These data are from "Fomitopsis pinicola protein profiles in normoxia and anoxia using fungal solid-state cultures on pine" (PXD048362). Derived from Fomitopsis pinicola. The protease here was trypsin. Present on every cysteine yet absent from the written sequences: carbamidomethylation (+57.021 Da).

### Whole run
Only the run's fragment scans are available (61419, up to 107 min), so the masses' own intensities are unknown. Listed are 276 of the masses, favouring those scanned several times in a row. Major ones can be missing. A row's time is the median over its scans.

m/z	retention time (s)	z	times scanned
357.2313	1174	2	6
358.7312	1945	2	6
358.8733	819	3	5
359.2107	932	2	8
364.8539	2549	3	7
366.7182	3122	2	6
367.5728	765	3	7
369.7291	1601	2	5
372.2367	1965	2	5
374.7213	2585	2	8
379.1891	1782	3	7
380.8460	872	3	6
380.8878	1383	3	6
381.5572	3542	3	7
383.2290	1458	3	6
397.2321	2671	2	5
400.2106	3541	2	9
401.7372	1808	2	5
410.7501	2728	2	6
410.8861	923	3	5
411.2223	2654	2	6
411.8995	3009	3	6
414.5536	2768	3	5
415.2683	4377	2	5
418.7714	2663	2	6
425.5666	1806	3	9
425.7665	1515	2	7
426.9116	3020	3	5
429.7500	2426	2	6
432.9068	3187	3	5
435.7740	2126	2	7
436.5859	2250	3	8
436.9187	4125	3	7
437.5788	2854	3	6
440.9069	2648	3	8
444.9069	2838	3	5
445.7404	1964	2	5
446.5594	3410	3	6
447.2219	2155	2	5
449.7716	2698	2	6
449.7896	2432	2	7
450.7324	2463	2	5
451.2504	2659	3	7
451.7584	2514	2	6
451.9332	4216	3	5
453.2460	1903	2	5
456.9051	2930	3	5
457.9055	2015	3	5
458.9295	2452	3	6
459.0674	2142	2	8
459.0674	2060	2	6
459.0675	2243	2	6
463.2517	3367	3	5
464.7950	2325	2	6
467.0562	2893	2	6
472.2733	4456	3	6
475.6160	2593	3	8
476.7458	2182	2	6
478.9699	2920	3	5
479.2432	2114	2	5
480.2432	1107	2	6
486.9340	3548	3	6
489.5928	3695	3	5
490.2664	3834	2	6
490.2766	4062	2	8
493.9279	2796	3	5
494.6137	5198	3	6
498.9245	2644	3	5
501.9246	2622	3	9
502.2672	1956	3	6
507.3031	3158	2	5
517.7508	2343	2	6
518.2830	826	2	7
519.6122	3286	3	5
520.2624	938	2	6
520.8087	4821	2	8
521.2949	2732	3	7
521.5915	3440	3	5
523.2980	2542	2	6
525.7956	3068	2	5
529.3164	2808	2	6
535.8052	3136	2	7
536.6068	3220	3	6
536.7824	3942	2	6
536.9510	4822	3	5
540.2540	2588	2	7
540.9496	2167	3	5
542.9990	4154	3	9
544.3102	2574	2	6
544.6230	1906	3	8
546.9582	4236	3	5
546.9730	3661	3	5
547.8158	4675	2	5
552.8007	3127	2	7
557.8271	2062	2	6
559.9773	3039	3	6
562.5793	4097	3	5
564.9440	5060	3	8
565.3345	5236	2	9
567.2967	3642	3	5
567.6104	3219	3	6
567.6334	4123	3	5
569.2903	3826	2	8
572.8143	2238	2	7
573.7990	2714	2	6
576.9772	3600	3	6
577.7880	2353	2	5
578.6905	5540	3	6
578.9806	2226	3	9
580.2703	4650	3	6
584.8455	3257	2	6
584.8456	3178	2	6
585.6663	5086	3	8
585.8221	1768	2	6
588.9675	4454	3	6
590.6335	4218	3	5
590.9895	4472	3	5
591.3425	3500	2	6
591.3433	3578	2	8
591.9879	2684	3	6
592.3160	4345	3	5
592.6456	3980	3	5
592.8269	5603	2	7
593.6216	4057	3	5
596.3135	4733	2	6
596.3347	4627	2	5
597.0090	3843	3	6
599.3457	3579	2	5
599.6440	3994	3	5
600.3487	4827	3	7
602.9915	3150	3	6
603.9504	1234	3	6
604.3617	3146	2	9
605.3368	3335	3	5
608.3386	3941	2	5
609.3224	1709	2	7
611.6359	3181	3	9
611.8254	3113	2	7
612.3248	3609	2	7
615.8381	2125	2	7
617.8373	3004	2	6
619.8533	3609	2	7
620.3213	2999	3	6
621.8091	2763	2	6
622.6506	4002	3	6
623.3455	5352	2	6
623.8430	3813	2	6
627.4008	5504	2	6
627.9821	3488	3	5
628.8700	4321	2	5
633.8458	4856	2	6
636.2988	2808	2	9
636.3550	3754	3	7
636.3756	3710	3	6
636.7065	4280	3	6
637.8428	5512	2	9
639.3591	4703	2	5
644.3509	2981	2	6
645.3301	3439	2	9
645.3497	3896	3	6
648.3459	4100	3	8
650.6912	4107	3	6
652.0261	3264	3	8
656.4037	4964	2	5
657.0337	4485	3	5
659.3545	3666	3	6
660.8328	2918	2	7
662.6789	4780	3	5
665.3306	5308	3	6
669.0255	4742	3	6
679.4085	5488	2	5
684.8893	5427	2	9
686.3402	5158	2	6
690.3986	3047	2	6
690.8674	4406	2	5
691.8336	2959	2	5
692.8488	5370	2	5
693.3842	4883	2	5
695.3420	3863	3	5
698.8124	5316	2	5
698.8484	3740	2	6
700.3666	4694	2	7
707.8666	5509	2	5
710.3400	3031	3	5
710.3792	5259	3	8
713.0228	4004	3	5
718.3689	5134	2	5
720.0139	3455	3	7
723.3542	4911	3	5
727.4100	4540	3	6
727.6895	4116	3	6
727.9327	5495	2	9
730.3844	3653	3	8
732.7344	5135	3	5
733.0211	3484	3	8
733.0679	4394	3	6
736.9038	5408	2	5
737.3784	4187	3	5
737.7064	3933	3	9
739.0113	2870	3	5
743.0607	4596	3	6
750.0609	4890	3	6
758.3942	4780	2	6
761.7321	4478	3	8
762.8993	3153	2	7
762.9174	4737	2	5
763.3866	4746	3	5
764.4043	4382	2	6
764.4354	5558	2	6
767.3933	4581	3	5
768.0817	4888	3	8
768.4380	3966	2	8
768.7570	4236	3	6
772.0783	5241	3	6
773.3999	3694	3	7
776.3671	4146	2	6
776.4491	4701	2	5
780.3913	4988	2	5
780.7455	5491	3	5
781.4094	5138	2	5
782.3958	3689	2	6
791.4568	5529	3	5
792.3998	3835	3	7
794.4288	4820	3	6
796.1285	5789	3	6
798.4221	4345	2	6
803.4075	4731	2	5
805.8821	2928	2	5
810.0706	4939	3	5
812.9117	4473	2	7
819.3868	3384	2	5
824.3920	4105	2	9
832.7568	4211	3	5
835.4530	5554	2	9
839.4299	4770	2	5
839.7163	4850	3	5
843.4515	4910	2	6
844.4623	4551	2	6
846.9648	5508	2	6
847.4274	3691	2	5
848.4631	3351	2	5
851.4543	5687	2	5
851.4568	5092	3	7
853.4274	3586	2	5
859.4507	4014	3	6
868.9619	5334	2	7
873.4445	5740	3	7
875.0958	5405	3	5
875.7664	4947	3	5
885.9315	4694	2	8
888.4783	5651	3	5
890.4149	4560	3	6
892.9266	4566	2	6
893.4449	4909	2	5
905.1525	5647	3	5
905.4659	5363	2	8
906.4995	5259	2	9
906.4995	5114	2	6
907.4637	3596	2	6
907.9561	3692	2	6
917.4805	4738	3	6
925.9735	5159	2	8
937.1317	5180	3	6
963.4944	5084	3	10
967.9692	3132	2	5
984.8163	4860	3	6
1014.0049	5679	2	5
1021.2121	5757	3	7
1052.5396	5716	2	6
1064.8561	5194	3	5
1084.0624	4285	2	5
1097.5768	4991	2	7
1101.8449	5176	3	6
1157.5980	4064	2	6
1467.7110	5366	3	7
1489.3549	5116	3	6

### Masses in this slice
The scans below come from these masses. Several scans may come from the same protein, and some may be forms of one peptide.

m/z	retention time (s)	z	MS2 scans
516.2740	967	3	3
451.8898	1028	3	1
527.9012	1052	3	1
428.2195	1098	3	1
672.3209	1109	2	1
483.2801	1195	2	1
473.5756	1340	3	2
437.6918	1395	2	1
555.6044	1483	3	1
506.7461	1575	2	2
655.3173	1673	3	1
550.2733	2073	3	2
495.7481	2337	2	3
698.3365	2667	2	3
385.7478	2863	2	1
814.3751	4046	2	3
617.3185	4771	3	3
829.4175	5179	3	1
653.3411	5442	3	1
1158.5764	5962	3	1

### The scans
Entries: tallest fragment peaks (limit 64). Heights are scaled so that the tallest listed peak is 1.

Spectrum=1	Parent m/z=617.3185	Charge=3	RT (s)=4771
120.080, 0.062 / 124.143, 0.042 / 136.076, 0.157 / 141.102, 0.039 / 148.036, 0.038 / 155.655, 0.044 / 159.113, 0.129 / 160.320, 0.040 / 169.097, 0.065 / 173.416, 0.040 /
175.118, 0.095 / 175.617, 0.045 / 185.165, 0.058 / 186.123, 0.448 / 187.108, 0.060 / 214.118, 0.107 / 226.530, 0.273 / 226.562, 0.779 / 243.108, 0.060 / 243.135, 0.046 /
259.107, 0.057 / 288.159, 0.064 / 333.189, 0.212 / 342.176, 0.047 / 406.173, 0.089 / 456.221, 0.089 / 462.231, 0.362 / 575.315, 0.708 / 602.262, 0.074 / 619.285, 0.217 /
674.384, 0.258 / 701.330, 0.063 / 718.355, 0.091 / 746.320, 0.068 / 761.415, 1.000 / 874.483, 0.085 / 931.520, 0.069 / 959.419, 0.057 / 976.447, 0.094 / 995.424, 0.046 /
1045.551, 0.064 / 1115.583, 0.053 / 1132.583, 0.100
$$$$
Assignments: 175.118 y1; 333.189 y3; 462.231 y4; 575.315 y5; 288.159 y5²⁺; 674.384 y6; 761.415 y7; 874.483 y8; 931.520 y9; 1045.551 y10; 1132.583 y11; 214.118 b2; 342.176 b3; 456.221 b4; 619.285 b5; 718.355 b6; 976.447 b9; 1115.583 y11-NH3; 602.262 b5-NH3; 701.330 b6-NH3; 959.419 b9-NH3; 186.123 a2; 159.113 int(VS-CO); 169.097 int(VS-H2O); 187.108 int(VS); 243.108 int(QN); 243.135 int(IE); 406.173 int(QNY); 136.076 Imm-Y
Peptide: NVQNYVSNGLSVIESAR
Estimated probability: 0.99

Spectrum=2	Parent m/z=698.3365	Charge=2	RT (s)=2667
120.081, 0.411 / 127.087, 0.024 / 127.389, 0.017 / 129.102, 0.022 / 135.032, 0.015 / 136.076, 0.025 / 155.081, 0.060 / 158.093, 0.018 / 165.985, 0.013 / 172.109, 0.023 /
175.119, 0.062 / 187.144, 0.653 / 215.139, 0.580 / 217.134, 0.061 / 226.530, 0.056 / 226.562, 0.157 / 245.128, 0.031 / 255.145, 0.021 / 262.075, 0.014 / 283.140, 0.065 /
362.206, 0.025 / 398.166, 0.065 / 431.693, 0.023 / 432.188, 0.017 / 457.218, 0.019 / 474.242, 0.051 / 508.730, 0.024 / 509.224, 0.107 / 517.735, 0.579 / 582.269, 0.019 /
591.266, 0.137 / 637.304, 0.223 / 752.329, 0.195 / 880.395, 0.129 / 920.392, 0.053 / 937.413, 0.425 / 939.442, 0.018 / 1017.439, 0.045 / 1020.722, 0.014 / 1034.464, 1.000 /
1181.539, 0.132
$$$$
Assignments: 175.119 y1; 474.242 y4; 637.304 y5; 752.329 y6; 880.395 y7; 937.413 y8; 1034.464 y9; 517.735 y9²⁺; 1181.539 y10; 591.266 y10²⁺; 215.139 b2; 362.206 b3; 158.093 y1-NH3; 457.218 y4-NH3; 431.693 y7-H2O²⁺; 432.188 y7-NH3²⁺; 920.392 y8-NH3; 1017.439 y9-NH3; 508.730 y9-H2O²⁺; 509.224 y9-NH3²⁺; 582.269 y10-H2O²⁺; 187.144 a2; 127.087 int(PG-CO); 155.081 int(PG); 217.134 int(FP-CO); 245.128 int(FP); 283.140 int(PGQ); 398.166 int(PGQD); 120.081 Imm-F; 136.076 Imm-Y
Peptide: TLFPGQDYNNAR
Estimated probability: 0.99

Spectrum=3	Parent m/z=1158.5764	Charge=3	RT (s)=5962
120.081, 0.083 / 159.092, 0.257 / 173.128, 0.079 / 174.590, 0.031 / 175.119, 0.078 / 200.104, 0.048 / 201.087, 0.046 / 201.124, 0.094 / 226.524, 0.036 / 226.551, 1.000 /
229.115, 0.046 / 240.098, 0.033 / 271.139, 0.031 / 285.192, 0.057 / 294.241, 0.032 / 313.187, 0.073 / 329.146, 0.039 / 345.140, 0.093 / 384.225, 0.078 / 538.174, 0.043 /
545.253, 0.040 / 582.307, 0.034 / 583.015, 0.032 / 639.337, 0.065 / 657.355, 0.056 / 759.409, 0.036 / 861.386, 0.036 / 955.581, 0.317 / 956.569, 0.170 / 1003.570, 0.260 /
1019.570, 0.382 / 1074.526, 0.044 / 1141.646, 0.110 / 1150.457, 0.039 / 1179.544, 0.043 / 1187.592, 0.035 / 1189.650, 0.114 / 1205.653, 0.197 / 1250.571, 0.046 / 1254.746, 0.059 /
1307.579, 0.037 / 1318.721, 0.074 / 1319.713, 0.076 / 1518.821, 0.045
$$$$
Assignments: 175.119 y1; 582.307 y4; 1019.570 y8; 1205.653 y9; 1318.721 y10; 759.409 y12²⁺; 200.104 b3; 313.187 b4; 384.225 b5; 657.355 b8; 1179.544 b12; 1250.571 b13; 1141.646 y9-CH4SO; 639.337 b8-H2O; 285.192 a4; 329.146 int(AEQ); 120.081 Imm-F; 159.092 Imm-W; 1319.713 y10 M+1
Peptide: AGAIASSVYEETAMDLFAEQALWPNIIM[+15.9949]LFR
Estimated probability: 0.90

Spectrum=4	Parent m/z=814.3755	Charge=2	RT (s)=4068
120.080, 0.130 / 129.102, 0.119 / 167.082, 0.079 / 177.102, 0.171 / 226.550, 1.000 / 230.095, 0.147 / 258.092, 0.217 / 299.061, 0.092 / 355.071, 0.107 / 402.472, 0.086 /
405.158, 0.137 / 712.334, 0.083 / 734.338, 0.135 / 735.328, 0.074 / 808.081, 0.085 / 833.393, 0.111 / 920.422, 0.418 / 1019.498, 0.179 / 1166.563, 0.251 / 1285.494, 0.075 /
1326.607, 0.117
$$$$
Assignments: 734.338 y7; 833.393 y8; 920.422 y9; 1019.498 y10; 1166.563 y11; 1326.607 y12; 712.334 y13²⁺; 129.102 y1-H2O; 177.102 a2; 230.095 int(PC-CO); 258.092 int(PC); 405.158 int(FPC); 120.080 Imm-F
Peptide: GFPCFVSVEQDGTGK
Estimated probability: 0.99

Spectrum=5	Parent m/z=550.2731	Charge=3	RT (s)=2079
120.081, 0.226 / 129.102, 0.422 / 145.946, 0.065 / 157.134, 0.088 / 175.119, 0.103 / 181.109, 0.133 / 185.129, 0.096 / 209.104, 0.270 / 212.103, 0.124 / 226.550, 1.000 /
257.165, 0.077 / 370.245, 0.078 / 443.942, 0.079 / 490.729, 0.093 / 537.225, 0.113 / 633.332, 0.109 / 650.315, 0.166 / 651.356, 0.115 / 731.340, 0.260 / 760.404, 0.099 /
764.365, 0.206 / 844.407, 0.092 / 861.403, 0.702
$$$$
Assignments: 175.119 y1; 537.225 y4; 650.315 y5; 764.365 y6; 861.403 y7; 209.104 b2; 651.356 b6; 633.332 b6-H2O; 181.109 a2; 157.134 int(AL-CO); 185.129 int(AL); 212.103 int(PN)
Peptide: HALESLHPNIACMR
Estimated probability: 0.99

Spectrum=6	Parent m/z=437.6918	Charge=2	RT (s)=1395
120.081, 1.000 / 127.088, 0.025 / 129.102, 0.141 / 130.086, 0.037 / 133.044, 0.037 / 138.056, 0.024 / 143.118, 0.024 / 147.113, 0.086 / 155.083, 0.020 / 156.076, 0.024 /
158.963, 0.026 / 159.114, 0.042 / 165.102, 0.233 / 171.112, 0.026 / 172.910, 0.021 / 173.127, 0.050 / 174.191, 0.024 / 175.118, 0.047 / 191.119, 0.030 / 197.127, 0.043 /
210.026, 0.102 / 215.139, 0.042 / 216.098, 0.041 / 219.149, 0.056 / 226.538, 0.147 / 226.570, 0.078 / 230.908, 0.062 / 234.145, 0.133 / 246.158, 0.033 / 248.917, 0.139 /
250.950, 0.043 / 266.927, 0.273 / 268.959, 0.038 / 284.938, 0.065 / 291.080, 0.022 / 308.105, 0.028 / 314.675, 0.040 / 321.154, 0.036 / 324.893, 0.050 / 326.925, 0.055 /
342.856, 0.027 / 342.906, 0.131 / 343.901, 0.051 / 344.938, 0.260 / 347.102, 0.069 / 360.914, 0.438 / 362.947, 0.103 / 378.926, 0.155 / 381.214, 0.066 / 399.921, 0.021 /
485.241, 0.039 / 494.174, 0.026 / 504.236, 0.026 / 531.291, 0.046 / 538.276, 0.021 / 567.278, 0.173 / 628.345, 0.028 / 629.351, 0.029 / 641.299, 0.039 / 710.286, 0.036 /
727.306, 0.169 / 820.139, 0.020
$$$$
Assignments: 147.113 y1; 234.145 y2; 381.214 y3; 567.278 y5; 727.306 y6; 308.105 b2; 494.174 b4; 129.102 y1-H2O; 130.086 y1-NH3; 710.286 y6-NH3; 347.102 int(CGE); 120.081 Imm-F; 133.044 Imm-C(cam)
Peptide: FCGEFSK
Estimated probability: 0.98

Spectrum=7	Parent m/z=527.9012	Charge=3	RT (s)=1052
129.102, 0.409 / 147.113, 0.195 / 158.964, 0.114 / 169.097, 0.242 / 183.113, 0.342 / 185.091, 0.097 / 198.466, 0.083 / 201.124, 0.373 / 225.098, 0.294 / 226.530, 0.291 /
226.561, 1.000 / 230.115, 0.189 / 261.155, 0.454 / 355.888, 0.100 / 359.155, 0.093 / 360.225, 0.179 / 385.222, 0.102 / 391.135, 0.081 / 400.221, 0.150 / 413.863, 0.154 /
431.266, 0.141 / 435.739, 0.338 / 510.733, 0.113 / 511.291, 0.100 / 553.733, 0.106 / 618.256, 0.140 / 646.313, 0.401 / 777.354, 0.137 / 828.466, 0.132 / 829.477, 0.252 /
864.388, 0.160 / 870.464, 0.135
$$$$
Assignments: 147.113 y1; 385.222 y3; 646.313 y6; 777.354 y7; 864.388 y8; 129.102 y1-H2O; 553.733 y10-H2O²⁺; 618.256 y11-NH3²⁺; 201.124 a2; 359.155 int(TQE)
Peptide: EVTQEMSMSSSHTK
Estimated probability: 0.90

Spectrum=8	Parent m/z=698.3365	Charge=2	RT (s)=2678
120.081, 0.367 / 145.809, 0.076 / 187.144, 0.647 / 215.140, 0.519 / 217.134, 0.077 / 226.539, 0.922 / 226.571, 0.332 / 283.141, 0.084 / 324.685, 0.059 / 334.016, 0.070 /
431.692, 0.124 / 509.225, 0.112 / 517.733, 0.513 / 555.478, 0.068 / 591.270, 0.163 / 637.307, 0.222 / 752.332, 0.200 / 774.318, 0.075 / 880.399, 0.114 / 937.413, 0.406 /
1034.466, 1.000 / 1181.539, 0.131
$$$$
The same precursor as scan 2 and at about the same time. Recurring here: scan 2's y5, y6, y7, y8, y9, y9²⁺, y10 and y10²⁺.
Assignments: 637.307 y5; 752.332 y6; 880.399 y7; 937.413 y8; 1034.466 y9; 517.733 y9²⁺; 1181.539 y10; 591.270 y10²⁺; 215.140 b2; 431.692 y7-H2O²⁺; 509.225 y9-NH3²⁺; 187.144 a2; 283.141 int(PGQ); 120.081 Imm-F
Peptide: TLFPGQDYNNAR
Estimated probability: 0.99

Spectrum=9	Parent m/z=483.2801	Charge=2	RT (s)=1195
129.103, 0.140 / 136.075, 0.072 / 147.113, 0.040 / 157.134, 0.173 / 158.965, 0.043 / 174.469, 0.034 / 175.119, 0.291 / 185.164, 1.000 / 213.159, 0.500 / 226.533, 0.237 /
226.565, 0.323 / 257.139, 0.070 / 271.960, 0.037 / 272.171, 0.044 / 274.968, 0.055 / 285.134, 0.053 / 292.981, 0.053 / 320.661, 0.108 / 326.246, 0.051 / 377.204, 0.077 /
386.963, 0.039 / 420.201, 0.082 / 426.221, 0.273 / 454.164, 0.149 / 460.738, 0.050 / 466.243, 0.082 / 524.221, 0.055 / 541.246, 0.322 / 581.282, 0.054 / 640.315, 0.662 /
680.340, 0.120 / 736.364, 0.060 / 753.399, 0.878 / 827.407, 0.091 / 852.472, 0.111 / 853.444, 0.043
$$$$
Assignments: 175.119 y1; 426.221 y3; 541.246 y4; 640.315 y5; 320.661 y5²⁺; 753.399 y6; 377.204 y6²⁺; 852.472 y7; 213.159 b2; 326.246 b3; 524.221 y4-NH3; 185.164 a2
Peptide: LVIVDNHR
Estimated probability: 0.99

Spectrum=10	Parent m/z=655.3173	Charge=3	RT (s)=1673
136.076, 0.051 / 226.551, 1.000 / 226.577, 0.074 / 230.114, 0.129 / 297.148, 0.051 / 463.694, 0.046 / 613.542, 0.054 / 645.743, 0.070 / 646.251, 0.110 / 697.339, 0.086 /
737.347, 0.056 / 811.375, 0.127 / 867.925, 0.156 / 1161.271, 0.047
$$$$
Assignments: 737.347 y6; 811.375 y13²⁺; 867.925 y14²⁺; 230.114 b2
Peptide: TQINDSHRFQSFAEQR
Estimated probability: 0.60

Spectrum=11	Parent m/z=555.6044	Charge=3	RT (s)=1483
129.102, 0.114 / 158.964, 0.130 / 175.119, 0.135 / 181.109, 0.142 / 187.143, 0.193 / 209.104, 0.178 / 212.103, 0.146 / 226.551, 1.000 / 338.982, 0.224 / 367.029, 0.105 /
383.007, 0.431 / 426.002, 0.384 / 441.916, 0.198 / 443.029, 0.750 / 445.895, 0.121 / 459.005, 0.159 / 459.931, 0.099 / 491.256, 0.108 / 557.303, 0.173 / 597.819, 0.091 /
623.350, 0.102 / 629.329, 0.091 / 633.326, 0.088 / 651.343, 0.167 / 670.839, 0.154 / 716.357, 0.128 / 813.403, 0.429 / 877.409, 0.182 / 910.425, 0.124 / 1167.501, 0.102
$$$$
Against scan 5, the neutral mass is about 15.99 Da heavier. Shared peaks include that scan's b2, b6 and y1. Shifted by that mass: that scan's y7 to 877.409.
Assignments: 175.119 y1; 877.409 y7; 209.104 b2; 651.343 b6; 813.403 y7-CH4SO; 633.326 b6-H2O; 491.256 b9-H2O²⁺; 181.109 a2; 623.350 a6
Peptide: HALESLHPNIACM[+15.9949]R
Estimated probability: 0.90

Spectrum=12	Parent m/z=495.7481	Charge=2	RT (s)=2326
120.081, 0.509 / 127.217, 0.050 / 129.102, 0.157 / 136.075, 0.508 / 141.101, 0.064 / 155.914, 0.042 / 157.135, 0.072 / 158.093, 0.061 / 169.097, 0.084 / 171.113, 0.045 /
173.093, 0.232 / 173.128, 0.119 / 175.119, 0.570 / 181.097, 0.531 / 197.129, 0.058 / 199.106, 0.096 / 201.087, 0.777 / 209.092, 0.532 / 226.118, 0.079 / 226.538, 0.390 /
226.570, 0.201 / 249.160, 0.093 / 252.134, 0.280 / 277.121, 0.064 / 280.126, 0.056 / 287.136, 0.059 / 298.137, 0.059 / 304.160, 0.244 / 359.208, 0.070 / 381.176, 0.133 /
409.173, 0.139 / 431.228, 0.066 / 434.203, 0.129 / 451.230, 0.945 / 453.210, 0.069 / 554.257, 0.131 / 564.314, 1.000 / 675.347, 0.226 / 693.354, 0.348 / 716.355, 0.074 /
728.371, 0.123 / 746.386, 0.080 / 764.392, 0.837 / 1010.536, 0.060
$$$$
Assignments: 175.119 y1; 304.160 y2; 451.230 y3; 564.314 y4; 693.354 y5; 764.392 y6; 431.228 y7²⁺; 298.137 b3; 158.093 y1-NH3; 287.136 y2-NH3; 434.203 y3-NH3; 675.347 y5-H2O; 746.386 y6-H2O; 209.092 b2-H2O; 280.126 b3-H2O; 409.173 b4-H2O; 199.106 a2; 141.101 int(PA-CO); 169.097 int(PA); 173.093 int(AE-CO); 201.087 int(AE); 120.081 Imm-F
Peptide: EPAEIFER
Estimated probability: 0.99

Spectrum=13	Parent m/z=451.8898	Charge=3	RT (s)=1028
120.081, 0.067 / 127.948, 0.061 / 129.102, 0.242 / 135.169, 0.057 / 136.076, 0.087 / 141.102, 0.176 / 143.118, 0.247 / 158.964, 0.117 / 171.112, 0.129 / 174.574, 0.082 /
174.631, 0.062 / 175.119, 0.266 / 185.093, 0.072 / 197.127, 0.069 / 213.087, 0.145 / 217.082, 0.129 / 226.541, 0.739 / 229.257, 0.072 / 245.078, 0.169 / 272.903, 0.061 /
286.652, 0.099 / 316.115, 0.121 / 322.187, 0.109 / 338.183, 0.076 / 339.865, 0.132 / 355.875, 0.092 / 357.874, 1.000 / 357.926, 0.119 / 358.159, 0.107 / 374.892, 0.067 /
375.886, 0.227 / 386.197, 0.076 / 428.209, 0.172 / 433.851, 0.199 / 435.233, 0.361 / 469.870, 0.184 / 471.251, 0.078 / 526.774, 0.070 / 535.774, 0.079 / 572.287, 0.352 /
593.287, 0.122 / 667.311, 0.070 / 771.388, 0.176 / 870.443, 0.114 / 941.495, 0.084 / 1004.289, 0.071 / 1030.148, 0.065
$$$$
Assignments: 175.119 y1; 338.183 y2; 435.233 y3; 572.287 y4; 286.652 y4²⁺; 771.388 y6; 386.197 y6²⁺; 870.443 y7; 941.495 y8; 471.251 y8²⁺; 535.774 y9²⁺; 593.287 y10²⁺; 428.209 y11³⁺; 526.774 y9-H2O²⁺; 141.102 a2; 316.115 int(DEA); 136.076 Imm-Y
Peptide: APDEAVAQHPYR
Estimated probability: 0.99

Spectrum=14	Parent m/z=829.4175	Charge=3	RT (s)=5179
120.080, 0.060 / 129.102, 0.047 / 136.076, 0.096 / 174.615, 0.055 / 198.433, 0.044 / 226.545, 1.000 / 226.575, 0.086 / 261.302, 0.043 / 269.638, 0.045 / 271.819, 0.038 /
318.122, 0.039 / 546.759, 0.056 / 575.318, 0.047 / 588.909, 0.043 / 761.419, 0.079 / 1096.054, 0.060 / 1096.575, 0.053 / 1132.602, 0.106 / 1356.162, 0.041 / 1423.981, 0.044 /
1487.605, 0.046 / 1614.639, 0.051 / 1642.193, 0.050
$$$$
Compared with scan 1, this peptide measures about 636.30 Da heavier. The peaks in common include scan 1's y5, y7 and y11.
Assignments: 575.318 y5; 761.419 y7; 1132.602 y11; 546.759 b9²⁺; 120.080 Imm-F; 136.076 Imm-Y
Peptide: VM[+15.9949]DFKNVQNYVSNGLSVIESAR
Estimated probability: 0.60

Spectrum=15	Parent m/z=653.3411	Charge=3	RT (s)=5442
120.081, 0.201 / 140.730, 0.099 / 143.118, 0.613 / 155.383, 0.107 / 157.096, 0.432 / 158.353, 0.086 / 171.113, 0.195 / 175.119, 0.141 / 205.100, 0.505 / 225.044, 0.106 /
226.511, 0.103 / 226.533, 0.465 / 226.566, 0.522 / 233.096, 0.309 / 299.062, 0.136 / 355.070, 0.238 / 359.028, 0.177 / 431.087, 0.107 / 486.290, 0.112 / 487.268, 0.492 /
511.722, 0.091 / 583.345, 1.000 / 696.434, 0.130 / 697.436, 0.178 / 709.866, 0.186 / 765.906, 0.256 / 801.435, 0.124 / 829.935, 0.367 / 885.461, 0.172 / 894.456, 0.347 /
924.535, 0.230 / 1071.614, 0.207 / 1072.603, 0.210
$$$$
Assignments: 175.119 y1; 487.268 y8²⁺; 765.906 y13²⁺; 829.935 y15²⁺; 894.456 y16²⁺; 171.113 b2; 143.118 a2; 120.081 Imm-F
Peptide: GIQ[+0.9840]GALDTIDGFLNPNRR
Estimated probability: 0.85

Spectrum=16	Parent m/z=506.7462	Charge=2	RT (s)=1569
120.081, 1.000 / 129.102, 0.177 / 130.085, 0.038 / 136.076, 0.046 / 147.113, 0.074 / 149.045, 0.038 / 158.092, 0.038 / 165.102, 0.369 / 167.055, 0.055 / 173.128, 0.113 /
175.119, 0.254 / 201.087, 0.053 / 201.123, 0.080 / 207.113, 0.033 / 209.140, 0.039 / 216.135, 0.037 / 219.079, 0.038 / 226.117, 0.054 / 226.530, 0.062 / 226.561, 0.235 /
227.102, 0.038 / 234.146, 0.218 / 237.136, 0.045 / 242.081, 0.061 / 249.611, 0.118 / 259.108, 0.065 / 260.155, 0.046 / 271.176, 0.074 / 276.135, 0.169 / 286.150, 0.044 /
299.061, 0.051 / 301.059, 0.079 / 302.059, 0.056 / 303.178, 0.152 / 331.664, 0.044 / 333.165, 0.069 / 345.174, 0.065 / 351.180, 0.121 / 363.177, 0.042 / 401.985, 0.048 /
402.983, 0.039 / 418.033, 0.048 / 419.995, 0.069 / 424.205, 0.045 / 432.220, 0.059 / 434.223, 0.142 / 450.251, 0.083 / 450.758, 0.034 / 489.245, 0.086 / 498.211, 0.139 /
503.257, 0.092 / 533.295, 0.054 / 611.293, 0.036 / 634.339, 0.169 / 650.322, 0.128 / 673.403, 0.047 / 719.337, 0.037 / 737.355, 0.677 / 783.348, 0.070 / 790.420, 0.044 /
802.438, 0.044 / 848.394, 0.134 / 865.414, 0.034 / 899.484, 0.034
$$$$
Assignments: 175.119 y1; 303.178 y2; 432.220 y3; 503.257 y4; 650.322 y5; 737.355 y6; 865.414 y7; 276.135 b2; 158.092 y1-NH3; 286.150 y2-NH3; 719.337 y6-H2O; 848.394 y7-NH3; 424.205 y7-H2O²⁺; 259.108 b2-NH3; 201.087 int(AE); 120.081 Imm-F
Peptide: FQSFAEQR
Estimated probability: 0.99
Further peaks fit a co-eluting peptide: HVNM[+15.9949]LDGVTVAESK/3 at m/z 505.92, with 147.113 y1; 234.146 y2; 237.136 b2; 351.180 b3; 434.223 y4; 498.211 b4; 533.295 y5; 611.293 b5; 634.339 y6; 783.348 b7

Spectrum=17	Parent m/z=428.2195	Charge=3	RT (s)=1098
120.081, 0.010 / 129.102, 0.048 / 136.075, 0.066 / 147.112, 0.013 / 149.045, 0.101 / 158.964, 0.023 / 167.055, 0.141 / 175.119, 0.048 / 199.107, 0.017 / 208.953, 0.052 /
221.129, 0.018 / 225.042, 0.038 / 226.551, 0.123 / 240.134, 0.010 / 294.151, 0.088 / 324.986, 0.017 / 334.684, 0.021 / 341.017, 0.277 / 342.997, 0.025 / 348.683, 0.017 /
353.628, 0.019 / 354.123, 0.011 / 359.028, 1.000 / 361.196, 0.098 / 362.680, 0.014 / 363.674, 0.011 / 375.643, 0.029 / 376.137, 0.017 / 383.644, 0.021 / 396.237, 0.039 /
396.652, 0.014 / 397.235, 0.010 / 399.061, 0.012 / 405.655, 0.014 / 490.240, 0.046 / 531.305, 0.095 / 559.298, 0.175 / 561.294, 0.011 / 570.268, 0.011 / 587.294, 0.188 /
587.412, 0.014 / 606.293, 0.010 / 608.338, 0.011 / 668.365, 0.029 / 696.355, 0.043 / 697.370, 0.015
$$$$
Assignments: 175.119 y1; 361.196 y2; 490.240 y3; 587.294 y4; 294.151 y4²⁺; 362.680 y5²⁺; 396.237 b4; 559.298 b5; 696.355 b6; 348.683 b6²⁺; 570.268 y4-NH3; 531.305 a5; 668.365 a6; 240.134 int(PAA); 136.075 Imm-Y
Peptide: RPAAYHPEWR
Estimated probability: 0.99

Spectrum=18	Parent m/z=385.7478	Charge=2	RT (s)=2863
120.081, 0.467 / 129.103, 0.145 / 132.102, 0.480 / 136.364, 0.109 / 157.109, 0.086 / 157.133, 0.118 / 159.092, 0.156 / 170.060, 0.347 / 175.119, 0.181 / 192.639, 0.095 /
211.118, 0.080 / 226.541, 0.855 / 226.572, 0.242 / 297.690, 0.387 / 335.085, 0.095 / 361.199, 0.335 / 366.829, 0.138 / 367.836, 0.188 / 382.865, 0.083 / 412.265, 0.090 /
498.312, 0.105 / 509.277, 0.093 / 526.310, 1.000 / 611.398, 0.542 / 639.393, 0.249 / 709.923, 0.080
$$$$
Assignments: 132.102 y1; 412.265 b4; 526.310 b5; 639.393 b6; 211.118 b2-NH3; 509.277 b5-NH3; 498.312 a5; 611.398 a6
Peptide: ARLANLL
Estimated probability: 0.50

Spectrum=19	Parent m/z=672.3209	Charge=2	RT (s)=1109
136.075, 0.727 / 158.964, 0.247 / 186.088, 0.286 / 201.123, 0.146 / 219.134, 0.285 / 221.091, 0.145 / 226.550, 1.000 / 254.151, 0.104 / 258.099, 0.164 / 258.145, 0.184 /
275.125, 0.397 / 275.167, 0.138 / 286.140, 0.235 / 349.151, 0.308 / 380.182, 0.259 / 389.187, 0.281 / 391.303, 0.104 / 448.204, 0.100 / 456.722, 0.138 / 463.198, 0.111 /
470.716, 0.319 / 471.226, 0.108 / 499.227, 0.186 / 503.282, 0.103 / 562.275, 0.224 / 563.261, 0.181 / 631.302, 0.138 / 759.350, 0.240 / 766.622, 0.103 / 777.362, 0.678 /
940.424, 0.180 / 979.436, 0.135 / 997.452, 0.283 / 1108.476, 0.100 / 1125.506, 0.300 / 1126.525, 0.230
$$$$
Assignments: 219.134 y2; 275.125 b2; 463.198 b4; 562.275 b5; 777.362 b7; 389.187 b7²⁺; 940.424 b8; 470.716 b8²⁺; 997.452 b9; 499.227 b9²⁺; 1125.506 b10; 563.261 b10²⁺; 201.123 y2-H2O; 631.302 b6-H2O; 759.350 b7-H2O; 380.182 b7-H2O²⁺; 979.436 b9-H2O; 1108.476 b10-NH3; 186.088 int(GQ); 221.091 int(YG); 349.151 int(QYG); 136.075 Imm-Y
Peptide: HHSTVSQYGQLS
Estimated probability: 0.99

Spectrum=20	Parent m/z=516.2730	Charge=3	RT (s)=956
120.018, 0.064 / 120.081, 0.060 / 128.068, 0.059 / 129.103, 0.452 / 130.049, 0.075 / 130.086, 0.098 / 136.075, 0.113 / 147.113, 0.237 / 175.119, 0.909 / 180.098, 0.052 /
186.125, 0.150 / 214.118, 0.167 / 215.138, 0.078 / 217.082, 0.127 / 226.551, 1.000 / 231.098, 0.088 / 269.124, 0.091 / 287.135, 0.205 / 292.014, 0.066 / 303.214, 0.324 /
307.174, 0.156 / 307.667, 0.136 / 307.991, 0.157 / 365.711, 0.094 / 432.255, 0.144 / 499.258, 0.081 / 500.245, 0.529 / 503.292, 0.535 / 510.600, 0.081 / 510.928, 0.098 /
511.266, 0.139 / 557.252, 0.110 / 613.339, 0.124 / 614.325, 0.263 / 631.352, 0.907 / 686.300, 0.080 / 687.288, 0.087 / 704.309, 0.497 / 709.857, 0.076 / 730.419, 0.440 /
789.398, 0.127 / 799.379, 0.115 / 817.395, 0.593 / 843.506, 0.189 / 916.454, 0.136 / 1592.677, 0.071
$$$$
Assignments: 175.119 y1; 303.214 y2; 432.255 y3; 503.292 y4; 631.352 y5; 730.419 y6; 365.711 y6²⁺; 843.506 y7; 709.857 y12²⁺; 704.309 b6; 817.395 b7; 916.454 b8; 613.339 y5-H2O; 614.325 y5-NH3; 307.174 y5-H2O²⁺; 307.667 y5-NH3²⁺; 557.252 b5-H2O; 686.300 b6-H2O; 687.288 b6-NH3; 799.379 b7-H2O; 789.398 a7; 510.600 prec-NH3³⁺; 217.082 int(SE); 231.098 int(ET)
Peptide: KSEETELVQAEKR
Estimated probability: 0.99

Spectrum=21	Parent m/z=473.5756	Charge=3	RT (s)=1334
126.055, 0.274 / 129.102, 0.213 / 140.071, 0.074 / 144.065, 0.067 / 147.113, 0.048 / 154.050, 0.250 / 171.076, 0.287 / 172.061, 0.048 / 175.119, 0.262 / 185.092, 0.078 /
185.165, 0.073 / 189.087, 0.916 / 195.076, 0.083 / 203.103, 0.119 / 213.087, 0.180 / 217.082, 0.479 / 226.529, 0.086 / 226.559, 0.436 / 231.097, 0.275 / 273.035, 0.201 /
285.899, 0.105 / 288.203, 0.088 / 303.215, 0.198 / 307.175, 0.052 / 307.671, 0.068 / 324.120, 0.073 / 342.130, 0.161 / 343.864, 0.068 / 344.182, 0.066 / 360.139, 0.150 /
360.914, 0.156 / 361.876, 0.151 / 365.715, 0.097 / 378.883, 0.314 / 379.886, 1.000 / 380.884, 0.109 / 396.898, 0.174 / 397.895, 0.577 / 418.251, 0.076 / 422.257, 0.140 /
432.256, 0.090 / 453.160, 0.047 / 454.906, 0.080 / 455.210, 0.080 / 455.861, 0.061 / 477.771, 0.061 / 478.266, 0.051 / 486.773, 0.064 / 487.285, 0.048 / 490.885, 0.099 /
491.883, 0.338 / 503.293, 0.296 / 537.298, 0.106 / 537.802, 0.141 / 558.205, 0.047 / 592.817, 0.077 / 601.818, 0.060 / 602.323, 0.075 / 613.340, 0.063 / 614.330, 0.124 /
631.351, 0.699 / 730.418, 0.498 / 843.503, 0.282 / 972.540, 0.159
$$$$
Against scan 20, this peptide measures about 128.09 Da lighter. The peaks in common include that scan's y1, y2, y3, y4, y5, y6, y6²⁺ and y7.
Assignments: 175.119 y1; 303.215 y2; 432.256 y3; 503.293 y4; 631.351 y5; 730.418 y6; 365.715 y6²⁺; 843.503 y7; 422.257 y7²⁺; 972.540 y8; 486.773 y8²⁺; 537.298 y9²⁺; 601.818 y10²⁺; 217.082 b2; 613.340 y5-H2O; 614.330 y5-NH3; 307.175 y5-H2O²⁺; 307.671 y5-NH3²⁺; 477.771 y8-H2O²⁺; 478.266 y8-NH3²⁺; 592.817 y10-H2O²⁺; 558.205 b5-H2O; 189.087 a2; 203.103 int(ET-CO); 213.087 int(ET-H2O); 231.097 int(ET); 342.130 int(EET-H2O); 344.182 int(TEL); 360.139 int(EET); 537.802 y9²⁺ M+1; 602.323 y10²⁺ M+1
Peptide: SEETELVQAEKR
Estimated probability: 0.99

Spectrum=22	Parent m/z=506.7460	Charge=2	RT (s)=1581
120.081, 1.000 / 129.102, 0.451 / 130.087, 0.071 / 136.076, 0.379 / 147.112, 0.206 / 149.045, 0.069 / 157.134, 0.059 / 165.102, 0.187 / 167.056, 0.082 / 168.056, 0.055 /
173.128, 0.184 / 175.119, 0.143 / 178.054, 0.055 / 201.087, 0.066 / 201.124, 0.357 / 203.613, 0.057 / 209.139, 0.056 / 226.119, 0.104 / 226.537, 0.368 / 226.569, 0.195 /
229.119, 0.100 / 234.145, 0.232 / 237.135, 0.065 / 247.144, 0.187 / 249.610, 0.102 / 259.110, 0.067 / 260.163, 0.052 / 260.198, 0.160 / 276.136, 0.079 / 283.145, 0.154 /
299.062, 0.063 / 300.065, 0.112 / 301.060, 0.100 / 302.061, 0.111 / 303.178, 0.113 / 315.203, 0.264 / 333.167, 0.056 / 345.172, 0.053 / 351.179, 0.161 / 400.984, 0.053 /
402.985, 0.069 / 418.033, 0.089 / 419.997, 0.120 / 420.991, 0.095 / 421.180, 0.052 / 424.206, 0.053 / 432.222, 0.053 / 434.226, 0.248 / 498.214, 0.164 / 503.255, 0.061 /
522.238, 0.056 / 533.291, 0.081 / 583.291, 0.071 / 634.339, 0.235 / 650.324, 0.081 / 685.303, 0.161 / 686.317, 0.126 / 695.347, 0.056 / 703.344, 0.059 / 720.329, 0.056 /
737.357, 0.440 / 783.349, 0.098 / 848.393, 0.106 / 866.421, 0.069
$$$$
The same precursor as scan 16 and at about the same time. Recurring here: that scan's b2, y1, y2, y3, y4, y5 and y6.
Assignments: 175.119 y1; 303.178 y2; 432.222 y3; 503.255 y4; 650.324 y5; 737.357 y6; 276.136 b2; 720.329 y6-NH3; 848.393 y7-NH3; 424.206 y7-H2O²⁺; 259.110 b2-NH3; 120.081 Imm-F
Peptide: FQSFAEQR
Estimated probability: 0.99
Further peaks fit a co-eluting peptide: HVNM[+15.9949]LDGVTVAESK/3 at m/z 505.92, with 147.112 y1; 234.145 y2; 237.135 b2; 351.179 b3; 434.226 y4; 498.214 b4; 533.291 y5; 634.339 y6; 783.349 b7

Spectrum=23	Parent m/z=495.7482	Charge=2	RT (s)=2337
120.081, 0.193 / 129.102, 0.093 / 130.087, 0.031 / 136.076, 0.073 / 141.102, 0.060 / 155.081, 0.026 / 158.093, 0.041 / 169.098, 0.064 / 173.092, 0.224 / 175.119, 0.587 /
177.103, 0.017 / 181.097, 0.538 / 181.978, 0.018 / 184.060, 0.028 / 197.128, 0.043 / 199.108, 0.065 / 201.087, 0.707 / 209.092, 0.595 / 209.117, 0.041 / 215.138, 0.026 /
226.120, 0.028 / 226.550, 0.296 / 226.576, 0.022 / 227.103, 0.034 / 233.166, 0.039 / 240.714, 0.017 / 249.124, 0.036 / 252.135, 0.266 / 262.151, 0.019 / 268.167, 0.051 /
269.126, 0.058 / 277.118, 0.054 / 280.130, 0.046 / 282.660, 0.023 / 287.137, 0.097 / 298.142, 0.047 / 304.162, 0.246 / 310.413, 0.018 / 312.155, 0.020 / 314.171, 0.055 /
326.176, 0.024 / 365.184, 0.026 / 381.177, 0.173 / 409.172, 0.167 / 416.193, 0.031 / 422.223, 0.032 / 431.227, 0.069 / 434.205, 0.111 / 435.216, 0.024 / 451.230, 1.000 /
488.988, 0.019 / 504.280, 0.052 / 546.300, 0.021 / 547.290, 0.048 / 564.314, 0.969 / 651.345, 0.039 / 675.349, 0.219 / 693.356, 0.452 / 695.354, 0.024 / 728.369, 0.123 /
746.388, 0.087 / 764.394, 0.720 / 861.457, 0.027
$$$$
Same precursor as scan 12 and at about the same time. The peaks in common include scan 12's b3, y1, y2, y3, y4, y5, y6 and y7²⁺.
Assignments: 175.119 y1; 304.162 y2; 451.230 y3; 564.314 y4; 282.660 y4²⁺; 693.356 y5; 764.394 y6; 431.227 y7²⁺; 227.103 b2; 298.142 b3; 158.093 y1-NH3; 287.137 y2-NH3; 434.205 y3-NH3; 546.300 y4-H2O; 547.290 y4-NH3; 675.349 y5-H2O; 746.388 y6-H2O; 422.223 y7-H2O²⁺; 209.092 b2-H2O; 280.130 b3-H2O; 409.172 b4-H2O; 199.108 a2; 141.102 int(PA-CO); 169.098 int(PA); 173.092 int(AE-CO); 201.087 int(AE); 249.124 int(FE-CO); 277.118 int(FE); 314.171 int(AEI); 120.081 Imm-F
Peptide: EPAEIFER
Estimated probability: 0.99

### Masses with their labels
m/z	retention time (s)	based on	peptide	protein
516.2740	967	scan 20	KSEETELVQAEKR	Acetohydroxy-acid reductoisomerase (S8G0C6)
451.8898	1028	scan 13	APDEAVAQHPYR	Phospholipase (S8ER13)
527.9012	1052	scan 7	EVTQEMSMSSSHTK	Phospholipase (S8ER13)
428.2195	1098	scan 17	RPAAYHPEWR	Phospholipase (S8ER13)
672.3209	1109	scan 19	HHSTVSQYGQLS	Acetohydroxy-acid reductoisomerase (S8G0C6)
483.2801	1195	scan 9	LVIVDNHR	Phospholipase (S8ER13)
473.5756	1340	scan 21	SEETELVQAEKR	Acetohydroxy-acid reductoisomerase (S8G0C6)
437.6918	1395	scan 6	FCGEFSK	Acetohydroxy-acid reductoisomerase (S8G0C6)
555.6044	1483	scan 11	HALESLHPNIACM[+15.9949]R	Phospholipase (S8ER13)
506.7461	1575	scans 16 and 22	FQSFAEQR	Phospholipase (S8ER13)
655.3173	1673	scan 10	TQINDSHRFQSFAEQR (uncertain)	Phospholipase (S8ER13), if the peptide is right
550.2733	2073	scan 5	HALESLHPNIACMR	Phospholipase (S8ER13)
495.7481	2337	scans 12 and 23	EPAEIFER	Acetohydroxy-acid reductoisomerase (S8G0C6)
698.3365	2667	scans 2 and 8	TLFPGQDYNNAR	Phospholipase (S8ER13)
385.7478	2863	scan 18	ARLANLL (uncertain)	Acetohydroxy-acid reductoisomerase (S8G0C6), if the peptide is right
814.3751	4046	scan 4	GFPCFVSVEQDGTGK	Acetohydroxy-acid reductoisomerase (S8G0C6)
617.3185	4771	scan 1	NVQNYVSNGLSVIESAR	Phospholipase (S8ER13)
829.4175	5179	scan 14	VM[+15.9949]DFKNVQNYVSNGLSVIESAR (uncertain)	Phospholipase (S8ER13), if the peptide is right
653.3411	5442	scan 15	GIQ[+0.9840]GALDTIDGFLNPNRR	Phospholipase (S8ER13)
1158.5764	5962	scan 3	AGAIASSVYEETAMDLFAEQALWPNIIM[+15.9949]LFR	Acetohydroxy-acid reductoisomerase (S8G0C6)

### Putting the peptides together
- Scans 1, 2, 5, 7, 8, 9, 11, 13, 15, 16, 17 and 22: 9 peptides of Phospholipase (FOMPIDRAFT_1039435, S8ER13, Fomitopsis schrenkii). These scans cover residues 19-36, 58-65, 109-118, 140-167, 187-194, 225-236, 242-258 and 310-321 of its 868 residues. Scans 10 and 14 may belong here too.
- Scans 3, 4, 6, 12, 19, 20, 21 and 23: 7 peptides of Acetohydroxy-acid reductoisomerase (FOMPIDRAFT_1028183, S8G0C6, Fomitopsis schrenkii). These scans cover residues 151-165, 182-212, 237-244, 256-267, 294-300 and 320-332 of its 341 residues. Scan 18 may belong here too.